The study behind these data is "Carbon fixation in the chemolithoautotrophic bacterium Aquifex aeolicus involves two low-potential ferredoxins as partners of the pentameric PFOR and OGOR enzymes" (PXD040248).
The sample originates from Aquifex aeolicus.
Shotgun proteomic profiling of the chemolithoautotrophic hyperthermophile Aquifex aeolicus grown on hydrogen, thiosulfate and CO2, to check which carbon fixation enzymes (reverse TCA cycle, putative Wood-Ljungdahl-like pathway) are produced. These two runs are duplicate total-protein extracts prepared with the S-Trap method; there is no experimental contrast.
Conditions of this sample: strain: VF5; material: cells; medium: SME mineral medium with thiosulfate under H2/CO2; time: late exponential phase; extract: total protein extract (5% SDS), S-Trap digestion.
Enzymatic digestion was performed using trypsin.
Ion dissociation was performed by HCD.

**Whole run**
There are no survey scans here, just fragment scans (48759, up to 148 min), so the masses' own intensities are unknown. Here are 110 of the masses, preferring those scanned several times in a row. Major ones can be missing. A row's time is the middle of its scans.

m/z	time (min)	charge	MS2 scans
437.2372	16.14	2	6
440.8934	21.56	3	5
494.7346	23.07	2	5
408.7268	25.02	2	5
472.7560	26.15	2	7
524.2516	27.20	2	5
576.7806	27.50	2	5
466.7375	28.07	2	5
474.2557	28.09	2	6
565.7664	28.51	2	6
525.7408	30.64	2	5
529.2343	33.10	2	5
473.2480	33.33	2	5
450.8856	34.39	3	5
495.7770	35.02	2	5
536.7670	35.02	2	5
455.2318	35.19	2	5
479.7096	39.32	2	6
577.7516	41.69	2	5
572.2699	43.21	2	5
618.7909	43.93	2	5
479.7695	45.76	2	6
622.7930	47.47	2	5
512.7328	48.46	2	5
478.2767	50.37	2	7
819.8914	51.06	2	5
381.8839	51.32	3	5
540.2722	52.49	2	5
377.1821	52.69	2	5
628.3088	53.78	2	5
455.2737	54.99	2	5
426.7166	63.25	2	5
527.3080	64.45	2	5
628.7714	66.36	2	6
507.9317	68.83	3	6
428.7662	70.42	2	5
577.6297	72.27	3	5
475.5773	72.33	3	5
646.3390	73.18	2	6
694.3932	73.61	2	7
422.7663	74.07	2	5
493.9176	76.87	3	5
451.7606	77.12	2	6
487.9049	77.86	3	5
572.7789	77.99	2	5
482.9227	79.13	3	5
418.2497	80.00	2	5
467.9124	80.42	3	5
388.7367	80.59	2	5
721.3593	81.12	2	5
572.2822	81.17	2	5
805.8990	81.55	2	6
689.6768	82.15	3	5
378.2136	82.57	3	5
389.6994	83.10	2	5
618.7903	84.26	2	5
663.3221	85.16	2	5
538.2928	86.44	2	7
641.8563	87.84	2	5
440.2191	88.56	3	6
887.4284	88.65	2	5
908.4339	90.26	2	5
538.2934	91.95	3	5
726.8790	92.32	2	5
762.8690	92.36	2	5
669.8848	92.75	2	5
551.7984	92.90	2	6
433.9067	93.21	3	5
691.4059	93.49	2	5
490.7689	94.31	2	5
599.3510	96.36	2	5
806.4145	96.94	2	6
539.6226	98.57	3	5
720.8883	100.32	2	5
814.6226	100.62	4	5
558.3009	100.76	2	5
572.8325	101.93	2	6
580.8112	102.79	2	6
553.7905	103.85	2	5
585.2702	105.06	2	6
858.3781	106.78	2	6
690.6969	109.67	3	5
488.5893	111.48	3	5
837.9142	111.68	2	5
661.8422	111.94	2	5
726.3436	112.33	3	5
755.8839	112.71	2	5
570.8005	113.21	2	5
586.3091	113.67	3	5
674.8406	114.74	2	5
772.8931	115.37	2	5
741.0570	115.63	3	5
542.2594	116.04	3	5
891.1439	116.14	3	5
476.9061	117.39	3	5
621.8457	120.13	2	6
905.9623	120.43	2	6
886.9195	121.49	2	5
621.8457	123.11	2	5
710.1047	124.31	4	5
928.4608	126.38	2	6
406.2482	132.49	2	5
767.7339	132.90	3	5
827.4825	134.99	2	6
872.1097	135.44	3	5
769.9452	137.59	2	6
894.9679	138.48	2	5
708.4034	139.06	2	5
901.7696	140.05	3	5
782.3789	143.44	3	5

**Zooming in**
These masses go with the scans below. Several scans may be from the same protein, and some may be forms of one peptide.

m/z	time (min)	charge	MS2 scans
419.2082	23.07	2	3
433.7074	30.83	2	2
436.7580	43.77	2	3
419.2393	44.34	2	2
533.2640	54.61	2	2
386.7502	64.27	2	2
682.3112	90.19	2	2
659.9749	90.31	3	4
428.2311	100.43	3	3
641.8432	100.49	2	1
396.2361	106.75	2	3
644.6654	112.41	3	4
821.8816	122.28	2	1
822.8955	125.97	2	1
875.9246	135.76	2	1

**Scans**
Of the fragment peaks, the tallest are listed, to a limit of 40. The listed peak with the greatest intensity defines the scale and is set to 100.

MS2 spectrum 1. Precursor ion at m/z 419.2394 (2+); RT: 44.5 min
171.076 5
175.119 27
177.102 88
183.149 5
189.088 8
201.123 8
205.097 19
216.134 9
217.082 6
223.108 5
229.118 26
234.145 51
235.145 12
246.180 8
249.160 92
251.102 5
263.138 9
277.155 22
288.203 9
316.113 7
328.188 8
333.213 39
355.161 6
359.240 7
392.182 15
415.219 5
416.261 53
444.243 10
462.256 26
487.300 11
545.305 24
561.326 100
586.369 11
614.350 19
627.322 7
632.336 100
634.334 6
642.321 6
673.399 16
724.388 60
Annotation:
234.145,y2 +SK
333.213,y3 +V
462.256,y4 +E
561.326,y5 +V
724.388,y6 +Y
277.155,b2 +LY
216.134,y2-H2O
444.243,y4-H2O
249.160,a2
201.123,internal-VE-CO
229.118,internal-VE
235.145,internal-YV-CO
263.138,internal-YV
328.188,internal-VEV
392.182,internal-YVE
415.219,internal-VEVS
Proposed peptide: LYVEVSK [99%]

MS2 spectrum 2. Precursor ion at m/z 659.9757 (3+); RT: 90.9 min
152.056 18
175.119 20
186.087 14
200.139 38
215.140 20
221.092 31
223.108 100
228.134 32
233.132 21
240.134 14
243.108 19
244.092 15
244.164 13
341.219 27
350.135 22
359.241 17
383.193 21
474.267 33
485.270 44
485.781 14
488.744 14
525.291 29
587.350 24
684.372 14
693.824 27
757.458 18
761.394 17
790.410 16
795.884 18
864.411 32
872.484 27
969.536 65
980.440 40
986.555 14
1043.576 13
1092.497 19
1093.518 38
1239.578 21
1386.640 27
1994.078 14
Annotation:
761.394,y6
1092.497,y9 +SDE
1239.578,y10 +F
1386.640,y11 +F
693.824,y11 2+
864.411,y15 2+
223.108,a2
243.108,internal-GNA
350.135,internal-FSD
Proposed peptide: SYGNAVFFSDEKEEVEK [90%]

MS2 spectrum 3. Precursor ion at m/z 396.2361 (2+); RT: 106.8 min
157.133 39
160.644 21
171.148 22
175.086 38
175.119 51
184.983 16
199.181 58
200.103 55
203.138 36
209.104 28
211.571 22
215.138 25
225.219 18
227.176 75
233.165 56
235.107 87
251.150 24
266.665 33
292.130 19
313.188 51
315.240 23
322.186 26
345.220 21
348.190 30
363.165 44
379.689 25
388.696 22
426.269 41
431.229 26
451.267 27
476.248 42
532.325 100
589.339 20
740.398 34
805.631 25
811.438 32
Annotation:
203.138,y2 +AL
235.107,b2 +SF
348.190,b3 +L
476.248,b4 +Q
589.339,b5 +I
426.269,y4-H2O
Proposed peptide: SFLQIAL [95%]

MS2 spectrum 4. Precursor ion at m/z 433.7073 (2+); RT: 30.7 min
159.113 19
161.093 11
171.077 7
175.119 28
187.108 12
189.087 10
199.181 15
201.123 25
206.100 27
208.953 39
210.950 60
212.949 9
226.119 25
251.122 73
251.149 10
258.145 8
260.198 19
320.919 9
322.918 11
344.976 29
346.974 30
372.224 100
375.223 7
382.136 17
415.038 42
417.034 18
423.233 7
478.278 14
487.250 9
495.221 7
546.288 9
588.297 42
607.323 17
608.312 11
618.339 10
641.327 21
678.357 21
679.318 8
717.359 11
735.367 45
Annotation:
372.224,y3 +PQK
487.250,y4 +D
588.297,y5 +T
735.367,y6 +F
258.145,y2-NH3
717.359,y6-H2O
251.122,a2
Proposed peptide: MFTDPQK [99%]

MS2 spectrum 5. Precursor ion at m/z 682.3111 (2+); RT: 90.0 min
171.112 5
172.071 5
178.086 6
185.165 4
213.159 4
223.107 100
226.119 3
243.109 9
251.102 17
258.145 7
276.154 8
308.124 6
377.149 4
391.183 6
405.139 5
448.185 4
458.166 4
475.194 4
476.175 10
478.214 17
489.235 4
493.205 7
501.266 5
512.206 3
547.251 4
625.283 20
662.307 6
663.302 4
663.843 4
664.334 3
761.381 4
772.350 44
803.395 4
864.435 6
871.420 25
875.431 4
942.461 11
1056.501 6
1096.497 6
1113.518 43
Annotation:
276.154,y2 +EK
391.183,y3 +D
478.214,y4 +S
625.283,y5 +F
772.350,y6 +F
871.420,y7 +V
942.461,y8 +A
1056.501,y9 +N
1113.518,y10 +G
251.102,b2 +SY
308.124,b3 +G
493.205,b5 +NA
258.145,y2-H2O
1096.497,y10-NH3
405.139,b4-NH3
475.194,b5-H2O
476.175,b5-NH3
223.107,a2
171.112,internal-AV
172.071,internal-GN
243.109,internal-GNA
Proposed peptide: SYGNAVFFSDEK [99%]

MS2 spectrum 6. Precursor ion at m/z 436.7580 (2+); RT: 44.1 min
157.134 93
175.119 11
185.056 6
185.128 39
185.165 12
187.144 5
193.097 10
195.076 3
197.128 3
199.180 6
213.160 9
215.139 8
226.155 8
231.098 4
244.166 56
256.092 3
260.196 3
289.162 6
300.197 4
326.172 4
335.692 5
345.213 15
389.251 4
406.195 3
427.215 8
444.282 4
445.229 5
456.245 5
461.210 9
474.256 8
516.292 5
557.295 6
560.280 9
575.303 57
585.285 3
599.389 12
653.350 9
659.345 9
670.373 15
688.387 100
Annotation:
244.166,y2 +PK
345.213,y3 +T
474.256,y4 +E
575.303,y5 +T
688.387,y6 +L
185.128,b2 +AL
226.155,y2-H2O
456.245,y4-H2O
557.295,y5-H2O
670.373,y6-H2O
335.692,y6-H2O 2+
157.134,a2
187.144,internal-LT-CO
197.128,internal-LT-H2O
215.139,internal-LT
231.098,internal-TE
445.229,internal-LTET
Proposed peptide: ALLTETPK [99%]

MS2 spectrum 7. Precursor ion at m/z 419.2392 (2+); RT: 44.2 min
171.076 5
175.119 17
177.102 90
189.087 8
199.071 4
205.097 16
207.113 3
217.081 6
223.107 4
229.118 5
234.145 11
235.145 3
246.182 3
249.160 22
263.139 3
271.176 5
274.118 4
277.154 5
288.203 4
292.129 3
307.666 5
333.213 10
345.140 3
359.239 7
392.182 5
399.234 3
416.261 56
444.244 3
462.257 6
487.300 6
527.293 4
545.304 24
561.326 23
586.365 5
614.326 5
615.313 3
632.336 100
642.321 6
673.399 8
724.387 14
The same precursor as scan 1 and at about the same time. Shared peaks include scan 1's b2, y2, y3, y4, y5 and y6.
Annotation:
234.145,y2 +SK
333.213,y3 +V
462.257,y4 +E
561.326,y5 +V
724.387,y6 +Y
277.154,b2 +LY
444.244,y4-H2O
249.160,a2
Proposed peptide: LYVEVSK [99%]

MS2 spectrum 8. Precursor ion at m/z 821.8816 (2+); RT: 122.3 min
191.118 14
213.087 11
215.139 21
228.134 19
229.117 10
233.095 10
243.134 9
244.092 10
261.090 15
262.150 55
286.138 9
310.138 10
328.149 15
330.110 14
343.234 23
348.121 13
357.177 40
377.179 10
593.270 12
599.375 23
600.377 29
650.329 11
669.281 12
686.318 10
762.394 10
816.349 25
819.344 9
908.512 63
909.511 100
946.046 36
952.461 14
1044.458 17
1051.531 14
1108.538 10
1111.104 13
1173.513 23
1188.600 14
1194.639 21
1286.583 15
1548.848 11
Annotation:
262.150,y2 +SR
377.179,y3 +N(deam)
669.281,y5 +YE
816.349,y6 +F
1044.458,y8 +EV
1173.513,y9 +E
1286.583,y10 +I
228.134,b2 +IN
357.177,b3 +E
Proposed peptide: INEIEEVFYEN(deam)SR [99%]

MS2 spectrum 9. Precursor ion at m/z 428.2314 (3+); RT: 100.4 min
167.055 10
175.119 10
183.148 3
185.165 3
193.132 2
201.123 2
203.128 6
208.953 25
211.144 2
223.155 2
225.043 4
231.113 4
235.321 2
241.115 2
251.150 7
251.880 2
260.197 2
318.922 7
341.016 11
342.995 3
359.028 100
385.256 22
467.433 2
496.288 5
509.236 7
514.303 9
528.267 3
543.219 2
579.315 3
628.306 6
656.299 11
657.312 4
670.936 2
Annotation:
175.119,y1 +R
385.256,y3 +PI
193.132,y3 2+
514.303,y4 +E
251.150,b2 +HL
509.236,b4 +EE
656.299,b5 +F
496.288,y4-H2O
223.155,a2
628.306,a5
Proposed peptide: HLEEFLEPIR [99%]

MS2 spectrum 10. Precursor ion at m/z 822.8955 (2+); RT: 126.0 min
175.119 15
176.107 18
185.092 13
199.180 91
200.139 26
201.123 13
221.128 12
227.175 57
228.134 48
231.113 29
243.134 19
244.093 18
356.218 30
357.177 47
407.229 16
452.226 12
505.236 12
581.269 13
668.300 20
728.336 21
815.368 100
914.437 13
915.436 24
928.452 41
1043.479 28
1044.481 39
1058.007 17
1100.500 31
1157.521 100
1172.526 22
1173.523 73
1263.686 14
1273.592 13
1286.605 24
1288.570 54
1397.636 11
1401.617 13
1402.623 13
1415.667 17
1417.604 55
Annotation:
175.119,y1 +R
505.236,y4 +ENS
668.300,y5 +Y
815.368,y6 +F
914.437,y7 +V
1043.479,y8 +E
1172.526,y9 +E
228.134,b2 +IN
357.177,b3 +E
200.139,a2
915.436,y7 isotope
1044.481,y8 isotope
1173.523,y9 isotope
Proposed peptide: INEIEEVFYENSR at M+3 [99%]
Apparently also in the isolation window: LIEMGGDISFENYR, charge 2, m/z 822.39; its peaks: b2 227.175, b3 356.218, y3 452.226, y4 581.269, y5 728.336, y7 928.452, y9 1100.500, y10 1157.521, y11 1288.570, y12 1417.604

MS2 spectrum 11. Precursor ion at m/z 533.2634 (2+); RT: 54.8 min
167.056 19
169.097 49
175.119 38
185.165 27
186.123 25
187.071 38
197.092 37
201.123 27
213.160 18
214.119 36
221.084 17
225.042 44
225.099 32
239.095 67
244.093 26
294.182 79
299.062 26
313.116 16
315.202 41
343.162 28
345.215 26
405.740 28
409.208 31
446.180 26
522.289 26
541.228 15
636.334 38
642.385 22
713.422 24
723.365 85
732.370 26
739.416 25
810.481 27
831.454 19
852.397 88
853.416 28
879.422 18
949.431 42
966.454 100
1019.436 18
Annotation:
294.182,y2 +FK
409.208,y3 +D
522.289,y4 +L
636.334,y5 +N
723.365,y6 +S
966.454,y8 +NE
214.119,b2 +VN
343.162,b3 +E
949.431,y8-NH3
197.092,b2-NH3
186.123,a2
244.093,internal-NE
Proposed peptide: VNESNLDFK [99%]

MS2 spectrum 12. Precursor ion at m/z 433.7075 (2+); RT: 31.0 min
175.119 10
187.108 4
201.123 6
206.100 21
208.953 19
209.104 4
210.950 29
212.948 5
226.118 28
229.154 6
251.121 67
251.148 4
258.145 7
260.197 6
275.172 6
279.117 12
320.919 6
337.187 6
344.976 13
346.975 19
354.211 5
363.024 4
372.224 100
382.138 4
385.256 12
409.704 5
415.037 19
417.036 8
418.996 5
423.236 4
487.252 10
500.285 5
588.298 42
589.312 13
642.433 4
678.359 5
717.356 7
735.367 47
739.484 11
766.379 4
Same precursor as scan 4 and at about the same time. Shared peaks include that scan's y3, y4, y5 and y6.
Annotation:
275.172,y2 +QK
372.224,y3 +P
487.252,y4 +D
588.298,y5 +T
735.367,y6 +F
279.117,b2 +MF
258.145,y2-NH3
354.211,y3-H2O
717.356,y6-H2O
251.121,a2
226.118,internal-PQ
Proposed peptide: MFTDPQK [99%]

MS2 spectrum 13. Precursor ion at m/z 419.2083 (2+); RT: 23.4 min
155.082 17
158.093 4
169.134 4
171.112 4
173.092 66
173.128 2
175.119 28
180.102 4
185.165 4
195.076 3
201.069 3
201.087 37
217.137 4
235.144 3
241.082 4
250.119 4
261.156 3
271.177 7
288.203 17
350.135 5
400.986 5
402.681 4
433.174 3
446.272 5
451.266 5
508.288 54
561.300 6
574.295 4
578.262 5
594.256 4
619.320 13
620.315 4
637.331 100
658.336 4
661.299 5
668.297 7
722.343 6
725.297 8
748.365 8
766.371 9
Annotation:
175.119,y1 +R
288.203,y2 +I
451.266,y3 +Y
508.288,y4 +G
637.331,y5 +E
766.371,y6 +E
201.087,b2 +AE
158.093,y1-NH3
271.177,y2-NH3
619.320,y5-H2O
748.365,y6-H2O
173.092,a2
350.135,internal-EGY
Proposed peptide: AEEGYIR [99%]

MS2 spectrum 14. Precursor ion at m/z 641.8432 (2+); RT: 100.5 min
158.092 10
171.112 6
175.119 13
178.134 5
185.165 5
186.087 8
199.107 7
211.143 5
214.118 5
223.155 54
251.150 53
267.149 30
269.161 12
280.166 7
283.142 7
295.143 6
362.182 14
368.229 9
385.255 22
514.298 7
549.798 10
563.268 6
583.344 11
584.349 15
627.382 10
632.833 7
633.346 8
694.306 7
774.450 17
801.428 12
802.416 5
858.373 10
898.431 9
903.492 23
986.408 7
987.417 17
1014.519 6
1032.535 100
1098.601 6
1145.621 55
Same neutral mass as scan 9, in a different charge state and at about the same time. Recurring here: that scan's b2, y1, y3 and y4.
Annotation:
175.119,y1 +R
385.255,y3 +PI
514.298,y4 +E
627.382,y5 +L
774.450,y6 +F
903.492,y7 +E
1032.535,y8 +E
1145.621,y9 +L
251.150,b2 +HL
898.431,b7
158.092,y1-NH3
368.229,y3-NH3
1014.519,y8-H2O
362.182,b3-H2O
223.155,a2
632.833,precursor-H2O 2+
211.143,internal-PI
Proposed peptide: HLEEFLEPIR [99%]

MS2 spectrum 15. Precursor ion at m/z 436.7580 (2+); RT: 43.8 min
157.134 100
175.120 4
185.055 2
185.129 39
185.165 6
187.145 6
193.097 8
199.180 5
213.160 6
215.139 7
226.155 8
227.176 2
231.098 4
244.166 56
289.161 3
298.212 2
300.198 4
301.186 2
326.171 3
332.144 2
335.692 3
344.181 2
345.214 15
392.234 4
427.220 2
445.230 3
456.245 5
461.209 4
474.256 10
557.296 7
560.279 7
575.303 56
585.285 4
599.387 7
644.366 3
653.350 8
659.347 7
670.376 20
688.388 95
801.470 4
Same precursor as scan 6 and at about the same time. The peaks in common include that scan's b2, y2, y3, y4, y5 and y6.
Annotation:
244.166,y2 +PK
345.214,y3 +T
474.256,y4 +E
575.303,y5 +T
688.388,y6 +L
801.470,y7 +L
185.129,b2 +AL
298.212,b3 +L
226.155,y2-H2O
456.245,y4-H2O
557.296,y5-H2O
670.376,y6-H2O
335.692,y6-H2O 2+
392.234,y7-H2O 2+
157.134,a2
187.145,internal-LT-CO
199.180,internal-LL-CO
215.139,internal-LT
227.176,internal-LL
231.098,internal-TE
326.171,internal-LTE-H2O
332.144,internal-TET
344.181,internal-LTE
445.230,internal-LTET
Proposed peptide: ALLTETPK [99%]

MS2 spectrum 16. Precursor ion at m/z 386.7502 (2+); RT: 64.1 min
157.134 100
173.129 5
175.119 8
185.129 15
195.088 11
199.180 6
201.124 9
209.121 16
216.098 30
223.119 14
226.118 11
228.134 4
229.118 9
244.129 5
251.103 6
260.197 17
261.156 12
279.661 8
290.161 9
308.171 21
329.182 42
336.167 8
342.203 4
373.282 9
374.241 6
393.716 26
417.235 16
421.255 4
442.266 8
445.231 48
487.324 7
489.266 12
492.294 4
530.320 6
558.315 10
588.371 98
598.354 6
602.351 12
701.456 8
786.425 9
Annotation:
260.197,y2 +LK
373.282,y3 +L
487.324,y4 +N
588.371,y5 +T
701.456,y6 +I
185.129,b2 +AI
157.134,a2
329.182,internal-ITN
442.266,internal-ITNL
Proposed peptide: AITNLLK [99%]
Apparently also in the isolation window: HGIHIIDLNK, charge 3, m/z 387.22; its peaks: b2 195.088, y2 261.156, b3 308.171, y3 374.241, b4 445.231, y4 489.266, b5 558.315, y5 602.351, b7 786.425

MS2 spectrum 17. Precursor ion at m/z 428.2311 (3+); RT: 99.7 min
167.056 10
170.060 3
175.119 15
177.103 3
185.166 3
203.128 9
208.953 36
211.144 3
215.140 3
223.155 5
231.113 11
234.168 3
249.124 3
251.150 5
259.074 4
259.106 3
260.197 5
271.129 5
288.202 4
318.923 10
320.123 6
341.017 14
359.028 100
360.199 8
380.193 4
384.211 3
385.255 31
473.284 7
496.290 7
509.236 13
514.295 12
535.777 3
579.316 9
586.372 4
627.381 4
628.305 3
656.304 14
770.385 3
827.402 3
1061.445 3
The same neutral mass as scan 14, in a different charge state. Recurring here: that scan's b2, y1, y3, y4 and y5.
Annotation:
175.119,y1 +R
288.202,y2 +I
385.255,y3 +P
514.295,y4 +E
627.381,y5 +L
251.150,b2 +HL
380.193,b3 +E
509.236,b4 +E
656.304,b5 +F
496.290,y4-H2O
223.155,a2
628.305,a5
Proposed peptide: HLEEFLEPIR [99%]

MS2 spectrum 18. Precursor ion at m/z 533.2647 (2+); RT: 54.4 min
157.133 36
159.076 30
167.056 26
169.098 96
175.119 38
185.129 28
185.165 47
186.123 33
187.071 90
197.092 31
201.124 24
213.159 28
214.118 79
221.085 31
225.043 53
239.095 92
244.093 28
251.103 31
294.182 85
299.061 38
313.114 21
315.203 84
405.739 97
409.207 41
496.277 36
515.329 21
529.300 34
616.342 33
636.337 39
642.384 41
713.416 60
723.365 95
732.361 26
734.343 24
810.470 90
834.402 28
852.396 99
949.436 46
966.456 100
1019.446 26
The same precursor as scan 11 and at about the same time. Recurring here: scan 11's b2, y2, y3, y5, y6 and y8.
Annotation:
294.182,y2 +FK
409.207,y3 +D
636.337,y5 +NL
723.365,y6 +S
852.396,y7 +E
966.456,y8 +N
214.118,b2 +VN
834.402,y7-H2O
949.436,y8-NH3
197.092,b2-NH3
186.123,a2
Proposed peptide: VNESNLDFK [99%]

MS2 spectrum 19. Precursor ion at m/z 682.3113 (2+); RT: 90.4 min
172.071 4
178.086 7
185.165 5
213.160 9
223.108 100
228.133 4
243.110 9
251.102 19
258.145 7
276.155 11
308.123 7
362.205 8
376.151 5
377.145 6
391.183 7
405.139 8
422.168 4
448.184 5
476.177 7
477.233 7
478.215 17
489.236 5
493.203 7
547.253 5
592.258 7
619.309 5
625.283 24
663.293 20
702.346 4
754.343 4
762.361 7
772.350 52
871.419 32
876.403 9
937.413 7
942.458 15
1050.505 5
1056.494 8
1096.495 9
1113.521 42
The same precursor as scan 5 and at about the same time. The peaks in common include that scan's y3, y4, y5, y6, y7, y8, y9 and y10.
Annotation:
276.155,y2 +EK
391.183,y3 +D
478.215,y4 +S
625.283,y5 +F
772.350,y6 +F
871.419,y7 +V
942.458,y8 +A
1056.494,y9 +N
1113.521,y10 +G
251.102,b2 +SY
308.123,b3 +G
422.168,b4 +N
493.203,b5 +A
258.145,y2-H2O
754.343,y6-H2O
1096.495,y10-NH3
405.139,b4-NH3
476.177,b5-NH3
223.108,a2
172.071,internal-GN
243.110,internal-GNA
Proposed peptide: SYGNAVFFSDEK [99%]

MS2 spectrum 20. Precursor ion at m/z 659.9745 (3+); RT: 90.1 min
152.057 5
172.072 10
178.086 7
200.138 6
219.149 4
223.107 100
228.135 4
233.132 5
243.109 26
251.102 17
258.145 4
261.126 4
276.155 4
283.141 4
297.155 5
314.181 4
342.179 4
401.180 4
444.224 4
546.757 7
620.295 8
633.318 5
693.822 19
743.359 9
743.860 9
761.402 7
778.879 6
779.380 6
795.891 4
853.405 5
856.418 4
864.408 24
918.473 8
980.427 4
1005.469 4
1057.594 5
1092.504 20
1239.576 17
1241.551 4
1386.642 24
Same precursor as scan 2. The peaks in common include that scan's y6, y9, y10, y11, y11 2+ and y15 2+.
Annotation:
276.155,y2 +EK
761.402,y6
1005.469,y8 +DE
1092.504,y9 +S
546.757,y9 2+
1239.576,y10 +F
620.295,y10 2+
1386.642,y11 +F
693.822,y11 2+
743.359,y12 2+ +V
778.879,y13 2+ +A
864.408,y15 2+ +GN
251.102,b2 +SY
258.145,y2-H2O
223.107,a2
172.072,internal-GN
243.109,internal-GNA
342.179,internal-GNAV
743.860,y12 2+ isotope
779.380,y13 2+ isotope
Proposed peptide: SYGNAVFFSDEKEEVEK [99%]

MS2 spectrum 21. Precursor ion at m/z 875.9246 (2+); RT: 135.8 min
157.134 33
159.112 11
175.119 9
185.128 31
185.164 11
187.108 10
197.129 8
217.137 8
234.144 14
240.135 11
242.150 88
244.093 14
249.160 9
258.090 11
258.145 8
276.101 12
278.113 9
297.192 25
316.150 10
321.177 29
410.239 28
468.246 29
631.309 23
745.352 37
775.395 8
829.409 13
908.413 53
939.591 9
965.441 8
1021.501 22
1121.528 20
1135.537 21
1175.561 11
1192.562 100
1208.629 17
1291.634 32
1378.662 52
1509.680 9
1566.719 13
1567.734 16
Annotation:
234.144,y2 +SK
321.177,y3 +S
468.246,y4 +F
631.309,y5 +Y
745.352,y6 +N
908.413,y7 +Y
1021.501,y8 +L
1135.537,y9 +N
1192.562,y10 +G
1291.634,y11 +V
1378.662,y12 +S
1566.719,y14 +GM
185.128,b2 +AL
242.150,b3 +G
157.134,a2
159.112,internal-SV-CO
187.108,internal-SV
258.090,internal-GMS-H2O
276.101,internal-GMS
278.113,internal-YN
1567.734,y14 isotope
Proposed peptide: ALGMSVGNLYNYFSSK [99%]

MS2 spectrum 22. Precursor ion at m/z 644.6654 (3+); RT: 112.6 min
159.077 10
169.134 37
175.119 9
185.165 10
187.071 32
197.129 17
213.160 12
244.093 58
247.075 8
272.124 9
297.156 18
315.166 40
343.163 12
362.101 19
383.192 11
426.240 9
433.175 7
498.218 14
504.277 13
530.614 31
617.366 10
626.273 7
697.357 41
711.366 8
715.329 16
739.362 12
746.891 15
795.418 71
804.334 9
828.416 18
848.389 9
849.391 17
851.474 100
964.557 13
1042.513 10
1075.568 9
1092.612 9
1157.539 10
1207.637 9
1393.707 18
Annotation:
175.119,y1 +R
504.277,y4 +ELS
617.366,y5 +I
851.474,y7 +PH
426.240,y7 2+
964.557,y8 +L
1092.612,y9 +Q
1207.637,y10 +D
1393.707,y12 +GE
697.357,y12 2+
746.891,y13 2+ +V
795.418,y14 2+ +P
187.071,b2 +GE
244.093,b3 +G
343.163,b4 +V
159.077,a2
315.166,a4
169.134,internal-VP-CO
197.129,internal-VP
383.192,internal-EGVP
498.218,internal-PVGED
626.273,internal-PVGEDQ
Proposed peptide: GEGVPVGEDQLPHIELSR [99%]

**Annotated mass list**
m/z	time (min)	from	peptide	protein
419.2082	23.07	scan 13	AEEGYIR	aq_754
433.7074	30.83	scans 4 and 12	MFTDPQK	trpS
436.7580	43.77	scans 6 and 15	ALLTETPK	trpS
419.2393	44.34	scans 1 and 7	LYVEVSK	aq_754
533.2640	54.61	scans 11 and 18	VNESNLDFK	HTH tetR-type domain-containing protein (O66658)
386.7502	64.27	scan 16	AITNLLK	aq_754
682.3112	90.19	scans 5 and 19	SYGNAVFFSDEK	trpS
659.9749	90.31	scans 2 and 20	SYGNAVFFSDEKEEVEK	trpS
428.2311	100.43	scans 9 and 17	HLEEFLEPIR	trpS
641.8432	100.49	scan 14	HLEEFLEPIR	trpS
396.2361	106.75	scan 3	SFLQIAL	HTH tetR-type domain-containing protein (O66658)
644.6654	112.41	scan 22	GEGVPVGEDQLPHIELSR	trpS
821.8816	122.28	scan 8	INEIEEVFYEN(deam)SR	trpS
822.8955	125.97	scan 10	INEIEEVFYENSR at M+3	trpS
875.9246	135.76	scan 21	ALGMSVGNLYNYFSSK	HTH tetR-type domain-containing protein (O66658)

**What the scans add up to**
- Scans 1, 7, 13 and 16: 3 peptides of Uncharacterized protein aq_754 (aq_754, O66956). These scans cover residues 7-13, 22-28 and 74-80 of its 99 residues.
- Scans 2, 4, 5, 6, 8, 9, 10, 12, 14, 15, 17, 19, 20 and 22: 7 peptides of Tryptophan--tRNA ligase (trpS, O67115). These scans cover residues 210-227, 246-253, 265-281, 286-292, 344-353 and 363-375 of its 395 residues.
- Scans 3, 11, 18 and 21: 3 peptides of HTH tetR-type domain-containing protein (aq_321, O66658). These scans cover residues 39-54, 76-84 and 93-99 of its 198 residues.